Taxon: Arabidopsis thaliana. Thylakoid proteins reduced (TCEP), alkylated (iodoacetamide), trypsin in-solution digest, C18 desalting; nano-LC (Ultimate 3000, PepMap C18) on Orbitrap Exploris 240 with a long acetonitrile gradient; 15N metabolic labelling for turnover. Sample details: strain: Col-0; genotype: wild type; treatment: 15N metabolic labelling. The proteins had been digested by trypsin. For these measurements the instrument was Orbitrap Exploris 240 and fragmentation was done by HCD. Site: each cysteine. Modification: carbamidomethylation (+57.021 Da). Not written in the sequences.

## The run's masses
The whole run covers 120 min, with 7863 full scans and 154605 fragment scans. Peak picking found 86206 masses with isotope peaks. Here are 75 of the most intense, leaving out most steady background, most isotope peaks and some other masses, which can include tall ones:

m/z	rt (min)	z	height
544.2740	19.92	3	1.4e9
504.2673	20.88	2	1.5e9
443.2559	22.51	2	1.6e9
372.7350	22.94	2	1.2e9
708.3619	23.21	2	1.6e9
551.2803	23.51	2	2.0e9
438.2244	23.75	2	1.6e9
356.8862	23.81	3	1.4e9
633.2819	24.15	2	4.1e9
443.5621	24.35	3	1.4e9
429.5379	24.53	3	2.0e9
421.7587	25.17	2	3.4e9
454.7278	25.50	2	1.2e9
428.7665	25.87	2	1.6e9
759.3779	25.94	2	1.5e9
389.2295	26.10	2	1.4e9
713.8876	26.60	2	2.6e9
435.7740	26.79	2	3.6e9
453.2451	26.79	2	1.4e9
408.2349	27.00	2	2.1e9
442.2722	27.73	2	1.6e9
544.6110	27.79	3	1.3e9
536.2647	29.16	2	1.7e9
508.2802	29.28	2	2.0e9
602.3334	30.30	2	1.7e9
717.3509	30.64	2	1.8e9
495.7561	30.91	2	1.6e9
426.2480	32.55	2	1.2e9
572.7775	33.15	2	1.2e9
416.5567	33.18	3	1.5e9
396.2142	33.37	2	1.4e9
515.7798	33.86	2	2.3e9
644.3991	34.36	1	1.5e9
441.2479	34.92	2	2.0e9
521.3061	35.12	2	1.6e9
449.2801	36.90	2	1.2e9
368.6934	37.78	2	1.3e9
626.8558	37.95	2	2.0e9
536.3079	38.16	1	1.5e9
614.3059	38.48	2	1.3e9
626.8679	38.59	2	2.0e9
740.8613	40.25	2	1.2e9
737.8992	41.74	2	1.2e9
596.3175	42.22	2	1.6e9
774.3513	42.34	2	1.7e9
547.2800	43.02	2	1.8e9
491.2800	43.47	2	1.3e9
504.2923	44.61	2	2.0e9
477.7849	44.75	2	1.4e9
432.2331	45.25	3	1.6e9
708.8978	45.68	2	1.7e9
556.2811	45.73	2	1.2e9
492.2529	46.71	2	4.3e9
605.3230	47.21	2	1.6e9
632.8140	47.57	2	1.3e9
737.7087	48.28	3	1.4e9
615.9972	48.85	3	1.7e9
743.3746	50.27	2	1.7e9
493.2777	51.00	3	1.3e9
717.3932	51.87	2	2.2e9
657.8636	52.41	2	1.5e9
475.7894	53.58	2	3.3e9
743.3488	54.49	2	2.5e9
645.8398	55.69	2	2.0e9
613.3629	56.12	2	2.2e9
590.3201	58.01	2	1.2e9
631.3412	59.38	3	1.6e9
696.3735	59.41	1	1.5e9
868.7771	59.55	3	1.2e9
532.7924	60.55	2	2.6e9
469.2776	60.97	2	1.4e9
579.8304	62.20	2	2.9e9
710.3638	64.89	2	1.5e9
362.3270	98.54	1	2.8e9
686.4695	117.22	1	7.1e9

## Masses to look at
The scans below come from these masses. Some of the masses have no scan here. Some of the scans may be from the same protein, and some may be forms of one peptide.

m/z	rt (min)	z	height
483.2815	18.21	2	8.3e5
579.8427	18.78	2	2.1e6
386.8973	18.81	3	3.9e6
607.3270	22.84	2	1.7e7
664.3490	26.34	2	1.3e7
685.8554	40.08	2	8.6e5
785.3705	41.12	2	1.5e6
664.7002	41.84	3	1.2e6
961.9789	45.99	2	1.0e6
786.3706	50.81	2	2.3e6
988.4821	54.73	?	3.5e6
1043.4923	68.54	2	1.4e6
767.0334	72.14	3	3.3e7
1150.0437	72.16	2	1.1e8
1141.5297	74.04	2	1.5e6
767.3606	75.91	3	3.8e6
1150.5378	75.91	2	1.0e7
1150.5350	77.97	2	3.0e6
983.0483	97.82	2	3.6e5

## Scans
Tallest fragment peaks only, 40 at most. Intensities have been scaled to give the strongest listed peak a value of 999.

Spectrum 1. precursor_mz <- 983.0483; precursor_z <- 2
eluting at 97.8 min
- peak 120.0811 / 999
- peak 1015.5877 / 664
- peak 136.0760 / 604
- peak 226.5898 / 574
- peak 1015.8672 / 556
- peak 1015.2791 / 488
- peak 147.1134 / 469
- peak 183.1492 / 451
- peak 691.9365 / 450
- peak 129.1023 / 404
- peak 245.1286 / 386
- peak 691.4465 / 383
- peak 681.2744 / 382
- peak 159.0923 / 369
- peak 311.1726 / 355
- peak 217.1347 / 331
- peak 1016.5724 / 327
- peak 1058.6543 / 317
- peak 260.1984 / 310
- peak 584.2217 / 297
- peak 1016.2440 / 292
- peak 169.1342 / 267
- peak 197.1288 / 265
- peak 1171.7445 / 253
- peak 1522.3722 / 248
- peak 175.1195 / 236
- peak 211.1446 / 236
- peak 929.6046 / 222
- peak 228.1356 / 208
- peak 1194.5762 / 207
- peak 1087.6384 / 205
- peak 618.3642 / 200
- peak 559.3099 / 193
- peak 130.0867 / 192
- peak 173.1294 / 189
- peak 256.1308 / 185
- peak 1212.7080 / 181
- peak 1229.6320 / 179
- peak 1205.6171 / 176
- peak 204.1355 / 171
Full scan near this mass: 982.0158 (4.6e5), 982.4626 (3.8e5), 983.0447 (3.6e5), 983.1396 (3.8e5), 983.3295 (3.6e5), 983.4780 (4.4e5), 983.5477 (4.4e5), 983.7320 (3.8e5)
Top hit: (-17.03)-QLEDDPLLETLDKVILK [0.90]
Source protein: AT3g23700/MYM9_3 (SRRP1, Q9LK47)
Peak labels: y1 147.1134, y1-H2O 129.1023, y12++ 691.4465, b6 681.2744, y9 1058.6543, y2 260.1984, b5 584.2217, a2 197.1288, y10 1171.7445, y8 929.6046, y1-NH3 130.0867

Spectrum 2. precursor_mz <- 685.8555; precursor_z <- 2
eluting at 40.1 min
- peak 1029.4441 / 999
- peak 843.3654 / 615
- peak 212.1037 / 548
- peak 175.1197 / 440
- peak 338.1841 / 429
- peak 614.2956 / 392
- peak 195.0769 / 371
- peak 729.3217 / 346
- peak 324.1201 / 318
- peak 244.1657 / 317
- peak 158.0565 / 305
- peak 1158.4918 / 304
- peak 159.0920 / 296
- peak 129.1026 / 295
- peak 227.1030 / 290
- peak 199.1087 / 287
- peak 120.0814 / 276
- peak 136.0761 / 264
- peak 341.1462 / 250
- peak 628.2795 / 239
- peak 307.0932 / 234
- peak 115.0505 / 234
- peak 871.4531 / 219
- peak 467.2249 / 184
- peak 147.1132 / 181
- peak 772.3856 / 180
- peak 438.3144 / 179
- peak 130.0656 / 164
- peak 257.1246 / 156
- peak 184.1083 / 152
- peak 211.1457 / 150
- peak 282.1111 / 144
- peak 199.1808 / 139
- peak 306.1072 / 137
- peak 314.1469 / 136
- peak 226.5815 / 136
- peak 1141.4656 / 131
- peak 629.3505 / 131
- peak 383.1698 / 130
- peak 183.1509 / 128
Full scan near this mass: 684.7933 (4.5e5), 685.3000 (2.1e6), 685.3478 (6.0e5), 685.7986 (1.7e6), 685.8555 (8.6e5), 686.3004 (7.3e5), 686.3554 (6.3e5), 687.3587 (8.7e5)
Top hit: (+43.01)-NVGSVVAVDQDPK [0.40]
Source protein: Photosystem I reaction center subunit IV A, chloroplastic (PSAE1, Q9S831) (or a close relative), if the peptide is right
Peak labels: y2 244.1657, b1 158.0565, y1-H2O 129.1026, y8 871.4531, y1 147.1132, y7 772.3856, b2 257.1246, b3 314.1469, b4-H2O 383.1698

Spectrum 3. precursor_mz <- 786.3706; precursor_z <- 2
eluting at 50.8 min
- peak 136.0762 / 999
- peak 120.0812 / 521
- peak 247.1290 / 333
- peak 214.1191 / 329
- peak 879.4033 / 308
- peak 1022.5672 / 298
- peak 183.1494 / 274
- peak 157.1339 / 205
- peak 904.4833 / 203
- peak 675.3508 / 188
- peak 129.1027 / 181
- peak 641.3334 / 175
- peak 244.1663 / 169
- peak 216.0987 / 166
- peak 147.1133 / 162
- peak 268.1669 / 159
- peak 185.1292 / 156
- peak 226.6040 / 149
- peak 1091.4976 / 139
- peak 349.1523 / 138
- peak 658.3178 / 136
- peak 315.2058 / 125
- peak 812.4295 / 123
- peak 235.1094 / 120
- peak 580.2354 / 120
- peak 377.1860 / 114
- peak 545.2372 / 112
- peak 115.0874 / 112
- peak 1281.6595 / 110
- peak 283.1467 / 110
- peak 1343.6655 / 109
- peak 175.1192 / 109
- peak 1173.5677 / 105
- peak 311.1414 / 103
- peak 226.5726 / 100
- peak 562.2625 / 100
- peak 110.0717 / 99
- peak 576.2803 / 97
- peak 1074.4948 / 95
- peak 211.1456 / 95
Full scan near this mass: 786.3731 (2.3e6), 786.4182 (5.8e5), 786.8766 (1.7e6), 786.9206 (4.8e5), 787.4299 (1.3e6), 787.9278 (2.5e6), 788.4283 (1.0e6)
Top hit: VNYANISTNNYALD [0.90]
Source protein: Photosystem I reaction center subunit IV A, chloroplastic (PSAE1, Q9S831) (or a close relative)
Peak labels: Imm-Y 136.0762, y2 247.1290, b2 214.1191, b6 675.3508, b10 1091.4976, int(NYA) 349.1523, b6-NH3 658.3178, b3 377.1860, b5-NH3 545.2372, b5 562.2625, b10-NH3 1074.4948

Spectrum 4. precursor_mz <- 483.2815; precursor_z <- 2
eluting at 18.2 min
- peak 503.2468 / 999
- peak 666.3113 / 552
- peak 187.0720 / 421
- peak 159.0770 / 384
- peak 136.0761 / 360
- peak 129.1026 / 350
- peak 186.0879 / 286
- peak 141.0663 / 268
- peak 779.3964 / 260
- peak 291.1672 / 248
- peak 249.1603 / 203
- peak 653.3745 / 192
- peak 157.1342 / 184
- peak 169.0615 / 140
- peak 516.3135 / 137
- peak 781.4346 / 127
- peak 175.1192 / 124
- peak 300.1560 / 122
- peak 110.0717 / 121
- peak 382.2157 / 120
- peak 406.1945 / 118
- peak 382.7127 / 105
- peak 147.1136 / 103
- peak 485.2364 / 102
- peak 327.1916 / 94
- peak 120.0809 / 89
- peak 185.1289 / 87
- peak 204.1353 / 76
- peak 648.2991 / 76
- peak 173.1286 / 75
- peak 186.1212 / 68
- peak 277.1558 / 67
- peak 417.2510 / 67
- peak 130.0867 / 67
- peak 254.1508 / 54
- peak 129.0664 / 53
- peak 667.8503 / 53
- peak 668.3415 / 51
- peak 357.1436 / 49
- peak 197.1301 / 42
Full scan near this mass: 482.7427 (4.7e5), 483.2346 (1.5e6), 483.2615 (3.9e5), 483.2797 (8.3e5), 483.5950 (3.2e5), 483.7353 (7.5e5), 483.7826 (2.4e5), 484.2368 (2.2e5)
Top hit: ALQHVLER [0.99]
Source protein: AT3g23700/MYM9_3 (SRRP1, Q9LK47)
Peak labels: y5 653.3745, a2 157.1342, y4 516.3135, y6 781.4346, y1 175.1192, Imm-H 110.0717, y6-H2O++ 382.2157, y5++ 327.1916, b2 185.1289, y3 417.2510

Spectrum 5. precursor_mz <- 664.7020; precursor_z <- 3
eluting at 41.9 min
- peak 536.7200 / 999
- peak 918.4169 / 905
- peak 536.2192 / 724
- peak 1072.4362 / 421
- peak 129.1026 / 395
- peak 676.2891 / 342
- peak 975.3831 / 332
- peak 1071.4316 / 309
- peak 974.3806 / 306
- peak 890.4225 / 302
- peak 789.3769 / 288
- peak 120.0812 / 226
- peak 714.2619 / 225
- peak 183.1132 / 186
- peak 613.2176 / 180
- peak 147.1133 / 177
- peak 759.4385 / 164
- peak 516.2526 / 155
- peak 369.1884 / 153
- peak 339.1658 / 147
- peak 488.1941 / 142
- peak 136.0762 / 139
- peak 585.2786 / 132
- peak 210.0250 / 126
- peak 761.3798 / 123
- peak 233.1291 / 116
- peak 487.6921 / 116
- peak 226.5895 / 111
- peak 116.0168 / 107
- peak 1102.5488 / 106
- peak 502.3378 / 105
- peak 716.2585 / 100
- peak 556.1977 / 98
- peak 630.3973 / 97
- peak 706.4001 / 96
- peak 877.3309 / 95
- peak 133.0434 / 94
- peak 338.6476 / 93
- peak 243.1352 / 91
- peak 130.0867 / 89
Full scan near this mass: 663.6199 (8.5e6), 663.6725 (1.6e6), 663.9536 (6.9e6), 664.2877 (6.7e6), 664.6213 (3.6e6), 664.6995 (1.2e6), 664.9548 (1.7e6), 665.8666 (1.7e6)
Top hit: (-17.03)-QVQEIHLTTSLEQGGIKK [0.90]
Source protein: AT3g23700/MYM9_3 (SRRP1, Q9LK47)
Peak labels: y1-H2O 129.1026, a2 183.1132, y1 147.1133, y7 759.4385, b3 339.1658, b10-H2O 1102.5488, y5 502.3378, y6 630.3973, y13++ 706.4001, y1-NH3 130.0867

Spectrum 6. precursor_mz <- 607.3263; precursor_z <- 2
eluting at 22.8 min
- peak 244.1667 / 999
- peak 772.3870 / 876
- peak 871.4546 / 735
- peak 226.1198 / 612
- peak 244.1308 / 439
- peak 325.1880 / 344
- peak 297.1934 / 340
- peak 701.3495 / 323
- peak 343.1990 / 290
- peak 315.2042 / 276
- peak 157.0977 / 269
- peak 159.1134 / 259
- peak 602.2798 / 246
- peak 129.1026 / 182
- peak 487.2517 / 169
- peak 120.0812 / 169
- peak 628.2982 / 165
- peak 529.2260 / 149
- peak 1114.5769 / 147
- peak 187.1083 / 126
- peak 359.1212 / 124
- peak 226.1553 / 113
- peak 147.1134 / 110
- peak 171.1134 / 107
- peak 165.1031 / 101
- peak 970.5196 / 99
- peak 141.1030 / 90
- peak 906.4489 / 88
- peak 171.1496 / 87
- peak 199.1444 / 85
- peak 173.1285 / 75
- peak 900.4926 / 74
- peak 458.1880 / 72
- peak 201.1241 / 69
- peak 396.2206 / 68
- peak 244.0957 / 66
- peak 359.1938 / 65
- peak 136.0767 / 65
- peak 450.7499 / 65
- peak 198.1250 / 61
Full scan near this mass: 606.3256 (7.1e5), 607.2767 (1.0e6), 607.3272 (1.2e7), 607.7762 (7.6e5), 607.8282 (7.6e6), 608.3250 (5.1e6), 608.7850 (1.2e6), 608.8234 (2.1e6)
Top hit: VGSVVAVDQDPK [0.99]
Source protein: Photosystem I reaction center subunit IV A, chloroplastic (PSAE1, Q9S831) (or a close relative)
Peak labels: y2 244.1667, y7 772.3870, y8 871.4546, b3-H2O 226.1198, b3 244.1308, b4-H2O 325.1880, y6 701.3495, b4 343.1990, a4 315.2042, b2 157.0977, int(SV-CO) 159.1134, y5 602.2798, a2 129.1026, y4 487.2517, y11 1114.5769, int(SV) 187.1083, int(DQD) 359.1212, y2-H2O 226.1553, y1 147.1134, int(VA) 171.1134, y9 970.5196, int(VV-CO) 171.1496, int(VV) 199.1444, int(VDQD) 458.1880, int(DQ) 244.0957, y3 359.1938

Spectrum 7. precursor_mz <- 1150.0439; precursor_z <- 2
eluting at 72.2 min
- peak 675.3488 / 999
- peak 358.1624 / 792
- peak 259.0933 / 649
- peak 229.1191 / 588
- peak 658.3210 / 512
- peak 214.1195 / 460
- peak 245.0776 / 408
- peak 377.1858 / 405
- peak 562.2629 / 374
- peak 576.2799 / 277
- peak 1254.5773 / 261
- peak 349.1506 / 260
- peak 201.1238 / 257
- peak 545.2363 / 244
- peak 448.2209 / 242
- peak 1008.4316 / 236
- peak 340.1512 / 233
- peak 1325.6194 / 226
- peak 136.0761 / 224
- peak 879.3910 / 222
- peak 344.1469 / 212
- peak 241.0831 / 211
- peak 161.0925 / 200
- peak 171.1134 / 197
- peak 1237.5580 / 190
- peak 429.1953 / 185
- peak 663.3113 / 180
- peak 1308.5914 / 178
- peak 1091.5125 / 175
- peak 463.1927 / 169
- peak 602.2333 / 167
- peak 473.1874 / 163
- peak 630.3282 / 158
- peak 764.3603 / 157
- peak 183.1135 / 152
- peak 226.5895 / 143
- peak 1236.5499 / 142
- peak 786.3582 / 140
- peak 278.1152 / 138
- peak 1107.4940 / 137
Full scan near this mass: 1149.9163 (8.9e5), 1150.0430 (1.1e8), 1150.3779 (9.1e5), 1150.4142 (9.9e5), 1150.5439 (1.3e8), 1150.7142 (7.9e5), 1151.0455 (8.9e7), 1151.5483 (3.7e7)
Relative to scan 3, this peptide measures about 727.35 Da heavier. Recurring here: scan 3's b2, b3, b5, b6 and b10.
Top hit: VNYANISTNNYALDEVEEVAA [0.90]
Source protein: Photosystem I reaction center subunit IV A, chloroplastic (PSAE1, Q9S831)
Peak labels: b6 675.3488, int(LDE) 358.1624, int(EE) 259.0933, int(LD) 229.1191, b6-NH3 658.3210, b2 214.1195, int(DE) 245.0776, b3 377.1858, b5 562.2629, b11 1254.5773, int(NYA) 349.1506, int(IS) 201.1238, b5-NH3 545.2363, b4 448.2209, int(LDE-H2O) 340.1512, b12 1325.6194, Imm-Y 136.0761, int(DEV) 344.1469, int(EE-H2O) 241.0831, y2 161.0925, int(VA) 171.1134, b11-NH3 1237.5580, b12-NH3 1308.5914, b10 1091.5125, int(NYAN) 463.1927, int(DEVE) 473.1874, int(IS-H2O) 183.1135, int(NY) 278.1152

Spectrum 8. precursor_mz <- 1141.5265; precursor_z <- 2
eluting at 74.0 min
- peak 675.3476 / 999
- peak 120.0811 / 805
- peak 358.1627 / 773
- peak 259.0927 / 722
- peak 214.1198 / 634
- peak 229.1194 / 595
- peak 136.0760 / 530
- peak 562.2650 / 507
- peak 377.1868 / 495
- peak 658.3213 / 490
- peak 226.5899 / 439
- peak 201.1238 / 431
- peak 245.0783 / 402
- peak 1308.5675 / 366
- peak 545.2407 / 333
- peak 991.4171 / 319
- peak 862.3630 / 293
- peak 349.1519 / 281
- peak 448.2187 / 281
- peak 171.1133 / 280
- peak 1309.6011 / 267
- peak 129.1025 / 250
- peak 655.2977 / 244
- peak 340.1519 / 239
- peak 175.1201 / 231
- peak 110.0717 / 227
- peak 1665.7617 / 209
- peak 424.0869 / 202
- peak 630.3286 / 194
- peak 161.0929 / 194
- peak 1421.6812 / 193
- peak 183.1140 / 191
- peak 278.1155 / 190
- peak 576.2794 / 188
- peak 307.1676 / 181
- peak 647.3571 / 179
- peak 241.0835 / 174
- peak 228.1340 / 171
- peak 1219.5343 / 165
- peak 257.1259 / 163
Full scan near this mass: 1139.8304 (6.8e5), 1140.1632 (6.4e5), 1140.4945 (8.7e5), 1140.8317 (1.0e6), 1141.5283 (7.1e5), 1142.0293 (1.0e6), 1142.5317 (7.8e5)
Top hit: VNYANISTN(-17.03)NYALDEVEEVAA [0.20]; VNYANISTNN(-17.03)YALDEVEEVAA [0.20]
Source protein: Photosystem I reaction center subunit IV A, chloroplastic (PSAE1, Q9S831), if the peptide is right
Peak labels, taking the likeliest candidate: b6 675.3476, int(LDE) 358.1627, b2 214.1198, Imm-Y 136.0760, b5 562.2650, b3 377.1868, b6-NH3 658.3213, b12 1308.5675, b5-NH3 545.2407, int(NYA) 349.1519, b4 448.2187, int(LDE-H2O) 340.1519, b15 1665.7617, y2 161.0929, b13 1421.6812, a6 647.3571, b11-H2O 1219.5343

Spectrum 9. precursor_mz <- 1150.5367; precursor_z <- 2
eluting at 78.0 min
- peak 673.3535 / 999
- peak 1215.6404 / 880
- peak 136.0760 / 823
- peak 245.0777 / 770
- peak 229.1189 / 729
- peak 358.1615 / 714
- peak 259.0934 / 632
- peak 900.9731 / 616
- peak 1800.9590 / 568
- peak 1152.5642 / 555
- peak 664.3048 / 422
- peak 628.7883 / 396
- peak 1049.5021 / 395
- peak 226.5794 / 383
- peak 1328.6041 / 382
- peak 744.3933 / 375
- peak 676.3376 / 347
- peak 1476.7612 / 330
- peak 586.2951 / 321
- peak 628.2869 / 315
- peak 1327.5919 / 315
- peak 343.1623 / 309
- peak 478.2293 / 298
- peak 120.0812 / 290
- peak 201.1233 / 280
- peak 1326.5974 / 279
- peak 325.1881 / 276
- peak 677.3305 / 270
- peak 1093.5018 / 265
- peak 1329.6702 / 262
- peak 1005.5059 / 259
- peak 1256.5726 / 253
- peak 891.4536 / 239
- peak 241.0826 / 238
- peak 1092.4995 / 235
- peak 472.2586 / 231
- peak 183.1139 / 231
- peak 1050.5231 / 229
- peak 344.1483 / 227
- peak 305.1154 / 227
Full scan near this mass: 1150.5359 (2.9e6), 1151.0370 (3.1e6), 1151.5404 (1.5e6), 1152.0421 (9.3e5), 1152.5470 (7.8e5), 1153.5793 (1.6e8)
Top hit: VN(+0.98)YANISTNNYALDEVEEVAA [0.30]; VNYAN(+0.98)ISTNNYALDEVEEVAA [0.25]
Source protein: Photosystem I reaction center subunit IV A, chloroplastic (PSAE1, Q9S831), if the peptide is right
Peak labels, taking the likeliest candidate: Imm-Y 136.0760, b12 iso2 1328.6041, b6 676.3376, b12 iso1 1327.5919, b12 1326.5974, b10 iso1 1093.5018, b10 1092.4995

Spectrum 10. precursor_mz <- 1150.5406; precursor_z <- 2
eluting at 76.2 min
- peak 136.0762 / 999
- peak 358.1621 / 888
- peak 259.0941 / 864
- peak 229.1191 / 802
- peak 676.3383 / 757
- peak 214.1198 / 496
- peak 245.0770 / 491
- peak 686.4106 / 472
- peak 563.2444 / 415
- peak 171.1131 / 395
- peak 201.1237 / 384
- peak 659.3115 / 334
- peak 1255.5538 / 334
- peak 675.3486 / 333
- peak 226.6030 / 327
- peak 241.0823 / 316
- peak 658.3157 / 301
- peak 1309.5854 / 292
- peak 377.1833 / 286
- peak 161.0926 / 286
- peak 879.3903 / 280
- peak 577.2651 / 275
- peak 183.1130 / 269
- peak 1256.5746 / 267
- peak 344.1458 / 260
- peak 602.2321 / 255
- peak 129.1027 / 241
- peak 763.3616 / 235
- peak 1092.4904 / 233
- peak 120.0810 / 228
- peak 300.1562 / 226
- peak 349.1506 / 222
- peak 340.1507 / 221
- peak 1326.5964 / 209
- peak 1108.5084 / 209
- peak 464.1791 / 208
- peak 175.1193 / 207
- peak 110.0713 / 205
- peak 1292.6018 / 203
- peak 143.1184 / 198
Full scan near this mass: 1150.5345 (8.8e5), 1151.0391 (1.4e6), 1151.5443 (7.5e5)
Compared with scan 7, this peptide measures about 0.99 Da heavier. Recurring here: that scan's b2, b3 and y2. Shifted by that mass: scan 7's b5 to 563.2444, b6 to 676.3383, b10 to 1092.4904, b11 to 1255.5538, b12 to 1326.5964.
Top hit: VNYAN(+0.98)ISTNNYALDEVEEVAA [0.85]
Source protein: Photosystem I reaction center subunit IV A, chloroplastic (PSAE1, Q9S831)
Peak labels: Imm-Y 136.0762, int(LDE) 358.1621, b6 676.3383, b2 214.1198, b5 563.2444, b6-NH3 659.3115, b11 1255.5538, b6-H2O 658.3157, b12-NH3 1309.5854, b3 377.1833, y2 161.0926, int(DEV) 344.1458, b7 763.3616, b10 1092.4904, int(AN(+0.98)I) 300.1562, int(NYA) 349.1506, int(LDE-H2O) 340.1507, b12 1326.5964, int(NYAN(+0.98)) 464.1791

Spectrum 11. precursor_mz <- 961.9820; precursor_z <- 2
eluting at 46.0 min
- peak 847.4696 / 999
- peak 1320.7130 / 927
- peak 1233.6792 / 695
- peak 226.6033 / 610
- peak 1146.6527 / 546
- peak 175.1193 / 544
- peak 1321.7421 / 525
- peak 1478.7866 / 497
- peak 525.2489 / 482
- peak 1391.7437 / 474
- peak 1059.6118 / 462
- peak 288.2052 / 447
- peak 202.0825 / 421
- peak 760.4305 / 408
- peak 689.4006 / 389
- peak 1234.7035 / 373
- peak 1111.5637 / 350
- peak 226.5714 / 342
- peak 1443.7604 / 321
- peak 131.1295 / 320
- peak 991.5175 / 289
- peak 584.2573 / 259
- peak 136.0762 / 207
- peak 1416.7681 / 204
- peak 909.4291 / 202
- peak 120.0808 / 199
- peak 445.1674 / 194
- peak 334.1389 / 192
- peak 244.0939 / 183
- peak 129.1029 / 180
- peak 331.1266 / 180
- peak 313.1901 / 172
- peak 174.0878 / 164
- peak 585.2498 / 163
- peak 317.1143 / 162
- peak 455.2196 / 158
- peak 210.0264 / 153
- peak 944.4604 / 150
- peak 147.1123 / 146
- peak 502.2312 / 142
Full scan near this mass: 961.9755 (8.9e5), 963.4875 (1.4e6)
Top hit: NSDQSASSSVLSASNSLLR [0.99]
Source protein: AT3g23700/MYM9_3 (SRRP1, Q9LK47)
Peak labels: y8 847.4696, y13 1320.7130, y12 1233.6792, y11 1146.6527, y1 175.1193, y15 1478.7866, y14 1391.7437, y10 1059.6118, y2 288.2052, b2 202.0825, y7 760.4305, y6 689.4006, b4 445.1674, int(DQ) 244.0939, int(SDQ) 331.1266, a2 174.0878, b3 317.1143

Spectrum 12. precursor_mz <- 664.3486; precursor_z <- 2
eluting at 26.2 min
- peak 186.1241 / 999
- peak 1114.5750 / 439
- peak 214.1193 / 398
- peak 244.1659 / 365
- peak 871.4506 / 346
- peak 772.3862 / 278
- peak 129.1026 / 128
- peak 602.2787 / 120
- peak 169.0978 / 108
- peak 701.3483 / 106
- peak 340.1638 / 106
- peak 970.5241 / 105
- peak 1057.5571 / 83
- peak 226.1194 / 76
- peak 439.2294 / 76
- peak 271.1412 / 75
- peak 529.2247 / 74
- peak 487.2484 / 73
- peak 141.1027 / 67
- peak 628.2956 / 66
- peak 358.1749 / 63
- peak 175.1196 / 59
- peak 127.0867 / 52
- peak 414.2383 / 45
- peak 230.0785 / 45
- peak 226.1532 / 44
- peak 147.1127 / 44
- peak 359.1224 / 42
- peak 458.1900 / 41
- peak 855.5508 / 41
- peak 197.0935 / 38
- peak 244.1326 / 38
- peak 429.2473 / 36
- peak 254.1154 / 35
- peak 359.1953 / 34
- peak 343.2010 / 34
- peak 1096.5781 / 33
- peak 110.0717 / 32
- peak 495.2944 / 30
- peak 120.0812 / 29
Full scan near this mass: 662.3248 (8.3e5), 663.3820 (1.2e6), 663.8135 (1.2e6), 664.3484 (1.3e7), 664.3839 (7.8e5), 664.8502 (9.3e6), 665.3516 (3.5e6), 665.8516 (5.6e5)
Against scan 6, this peptide measures about 114.04 Da heavier. Shared peaks include that scan's y3, y4, y5, y6, y7, y8, y9 and y11. Moved by the same mass: that scan's b2 to 271.1412 (b3 here), b3 to 358.1749 (b4 here).
Top hit: NVGSVVAVDQDPK [0.99]
Source protein: Photosystem I reaction center subunit IV A, chloroplastic (PSAE1, Q9S831) (or a close relative)
Peak labels: a2 186.1241, y11 1114.5750, b2 214.1193, y2 244.1659, y8 871.4506, y7 772.3862, y1-H2O 129.1026, y5 602.2787, y6 701.3483, b4-H2O 340.1638, y9 970.5241, y10 1057.5571, b5-H2O 439.2294, b3 271.1412, y4 487.2484, b4 358.1749, y1 147.1127, int(DQD) 359.1224, int(VDQD) 458.1900, b2-NH3 197.0935, b3-NH3 254.1154, y3 359.1953, int(VGSV) 343.2010, y11-H2O 1096.5781

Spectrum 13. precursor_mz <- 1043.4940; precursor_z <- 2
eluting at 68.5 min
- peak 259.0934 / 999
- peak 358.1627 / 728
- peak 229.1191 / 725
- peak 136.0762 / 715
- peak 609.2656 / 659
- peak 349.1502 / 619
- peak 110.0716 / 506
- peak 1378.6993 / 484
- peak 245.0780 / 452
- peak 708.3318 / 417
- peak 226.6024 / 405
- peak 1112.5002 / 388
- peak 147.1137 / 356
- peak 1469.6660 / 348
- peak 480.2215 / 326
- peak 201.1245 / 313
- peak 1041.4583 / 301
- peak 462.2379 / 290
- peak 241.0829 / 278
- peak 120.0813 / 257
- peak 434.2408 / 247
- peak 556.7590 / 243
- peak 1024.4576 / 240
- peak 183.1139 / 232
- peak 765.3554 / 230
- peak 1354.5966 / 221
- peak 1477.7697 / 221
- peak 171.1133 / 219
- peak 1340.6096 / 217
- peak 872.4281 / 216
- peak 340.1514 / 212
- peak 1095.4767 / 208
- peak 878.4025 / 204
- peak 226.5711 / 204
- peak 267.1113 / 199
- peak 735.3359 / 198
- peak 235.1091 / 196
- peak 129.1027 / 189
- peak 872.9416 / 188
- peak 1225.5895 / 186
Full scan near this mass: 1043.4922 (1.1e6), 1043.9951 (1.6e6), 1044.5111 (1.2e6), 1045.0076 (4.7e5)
Relative to scan 7, the neutral mass is about 213.10 Da lighter. Shifted by that mass: scan 7's b6 to 462.2379 (b4 here), b10 to 878.4025 (b8 here), b11 to 1041.4583 (b9 here), b12 to 1112.5002 (b10 here).
Top hit: YANISTNNYALDEVEEVAA [0.99]
Source protein: Photosystem I reaction center subunit IV A, chloroplastic (PSAE1, Q9S831)
Peak labels: int(LDE) 358.1627, Imm-Y 136.0762, b3 349.1502, b10 1112.5002, b13 1469.6660, b9 1041.4583, b4 462.2379, a4 434.2408, b12 1340.6096, int(LDE-H2O) 340.1514, b10-NH3 1095.4767, b8 878.4025, b2 235.1091, b11 1225.5895

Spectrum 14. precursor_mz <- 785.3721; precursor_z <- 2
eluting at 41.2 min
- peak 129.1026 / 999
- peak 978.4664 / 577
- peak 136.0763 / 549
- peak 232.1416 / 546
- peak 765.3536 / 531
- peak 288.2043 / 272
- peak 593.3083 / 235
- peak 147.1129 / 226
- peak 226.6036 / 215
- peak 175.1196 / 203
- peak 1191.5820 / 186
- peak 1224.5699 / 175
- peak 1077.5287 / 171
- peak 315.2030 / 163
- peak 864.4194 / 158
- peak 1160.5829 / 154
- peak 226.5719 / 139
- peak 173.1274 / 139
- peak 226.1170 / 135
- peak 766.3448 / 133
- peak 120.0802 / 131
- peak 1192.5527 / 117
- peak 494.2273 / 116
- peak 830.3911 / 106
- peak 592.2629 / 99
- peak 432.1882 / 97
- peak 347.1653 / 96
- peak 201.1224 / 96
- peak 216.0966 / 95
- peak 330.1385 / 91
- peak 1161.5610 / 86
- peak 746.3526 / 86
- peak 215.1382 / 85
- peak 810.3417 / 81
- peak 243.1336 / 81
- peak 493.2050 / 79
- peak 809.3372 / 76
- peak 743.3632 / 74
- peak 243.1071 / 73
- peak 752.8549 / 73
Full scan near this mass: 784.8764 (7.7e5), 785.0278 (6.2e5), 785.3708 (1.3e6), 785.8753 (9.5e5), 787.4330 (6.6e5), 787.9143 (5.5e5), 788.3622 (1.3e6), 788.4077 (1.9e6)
Top hit: YSQNVNVGDVFN(+0.98)GR [0.99]
Source protein: AT3g23700/MYM9_3 (SRRP1, Q9LK47)
Peak labels: y9 978.4664, Imm-Y 136.0763, y2 232.1416, y7 765.3536, y5 593.3083, y1 175.1196, y11 1191.5820, y10 1077.5287, y8 864.4194, Imm-F 120.0802, y4 494.2273, b5 592.2629, y3 347.1653, int(SQ) 216.0966, y3-NH3 330.1385, b4 493.2050, int(QN) 243.1071

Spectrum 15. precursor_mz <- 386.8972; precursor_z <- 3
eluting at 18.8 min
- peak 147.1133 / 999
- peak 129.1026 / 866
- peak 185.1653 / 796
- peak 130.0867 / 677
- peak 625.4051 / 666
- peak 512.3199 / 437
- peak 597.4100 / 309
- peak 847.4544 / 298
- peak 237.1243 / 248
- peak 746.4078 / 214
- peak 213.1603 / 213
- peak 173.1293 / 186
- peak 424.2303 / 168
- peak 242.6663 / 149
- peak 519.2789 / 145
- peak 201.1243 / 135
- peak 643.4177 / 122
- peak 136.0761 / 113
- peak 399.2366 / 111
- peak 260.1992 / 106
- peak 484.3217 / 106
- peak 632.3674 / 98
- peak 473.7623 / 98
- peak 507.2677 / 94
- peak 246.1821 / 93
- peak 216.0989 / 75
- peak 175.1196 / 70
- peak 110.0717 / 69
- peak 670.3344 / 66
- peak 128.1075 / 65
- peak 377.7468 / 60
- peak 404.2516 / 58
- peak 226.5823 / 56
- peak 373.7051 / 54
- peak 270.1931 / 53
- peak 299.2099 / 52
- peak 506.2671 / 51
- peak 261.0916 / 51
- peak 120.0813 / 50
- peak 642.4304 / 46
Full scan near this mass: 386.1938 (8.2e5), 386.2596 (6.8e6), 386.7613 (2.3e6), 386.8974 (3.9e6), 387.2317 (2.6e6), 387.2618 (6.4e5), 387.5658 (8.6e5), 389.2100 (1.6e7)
Top hit: VIVTNIDKEK [0.99]
Source protein: AT3g23700/MYM9_3 (SRRP1, Q9LK47)
Peak labels: y1 147.1133, y1-H2O 129.1026, a2 185.1653, y1-NH3 130.0867, y7 847.4544, y6 746.4078, b2 213.1603, int(VT-CO) 173.1293, y7++ 424.2303, y4 519.2789, int(VT) 201.1243, y5 632.3674, y8++ 473.7623, int(TN) 216.0989, y3 404.2516, y6++ 373.7051

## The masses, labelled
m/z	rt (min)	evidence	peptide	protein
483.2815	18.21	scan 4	ALQHVLER	SRRP1
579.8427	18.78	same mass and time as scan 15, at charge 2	VIVTNIDKEK	SRRP1
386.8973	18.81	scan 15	VIVTNIDKEK	SRRP1
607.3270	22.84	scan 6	VGSVVAVDQDPK	PSAE1 (or a close relative)
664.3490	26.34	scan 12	NVGSVVAVDQDPK	PSAE1 (or a close relative)
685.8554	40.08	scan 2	(+43.01)-NVGSVVAVDQDPK (only a guess)	PSAE1 (or a close relative), if the peptide is right
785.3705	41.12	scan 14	YSQNVNVGDVFN(+0.98)GR	SRRP1
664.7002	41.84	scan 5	(-17.03)-QVQEIHLTTSLEQGGIKK	SRRP1
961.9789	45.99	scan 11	NSDQSASSSVLSASNSLLR	SRRP1
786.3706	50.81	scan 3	VNYANISTNNYALD	PSAE1 (or a close relative)
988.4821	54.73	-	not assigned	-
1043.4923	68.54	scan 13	YANISTNNYALDEVEEVAA	PSAE1
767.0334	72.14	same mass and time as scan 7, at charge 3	VNYANISTNNYALDEVEEVAA	PSAE1
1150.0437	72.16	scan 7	VNYANISTNNYALDEVEEVAA	PSAE1
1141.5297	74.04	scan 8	VNYANISTN(-17.03)NYALDEVEEVAA (only a guess)	PSAE1, if the peptide is right
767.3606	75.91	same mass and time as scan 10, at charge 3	VNYAN(+0.98)ISTNNYALDEVEEVAA	PSAE1
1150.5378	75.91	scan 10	VNYAN(+0.98)ISTNNYALDEVEEVAA	PSAE1
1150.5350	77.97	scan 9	VN(+0.98)YANISTNNYALDEVEEVAA (only a guess)	PSAE1, if the peptide is right
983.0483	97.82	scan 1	(-17.03)-QLEDDPLLETLDKVILK	SRRP1

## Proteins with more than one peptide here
- Scans 1, 4, 5, 11, 14 and 15: 6 peptides of AT3g23700/MYM9_3 (SRRP1, Q9LK47). These scans cover residues 65-83, 189-202, 253-262, 271-287 and 365-390 of its 392 residues.
- Scans 3, 6, 7, 10, 12 and 13: 5 peptides of Photosystem I reaction center subunit IV A, chloroplastic (PSAE1, Q9S831). These scans cover residues 99-111 and 123-143 of its 143 residues. 3 of the peptides could also come from a close relative. Scans 2, 8 and 9 may belong here too.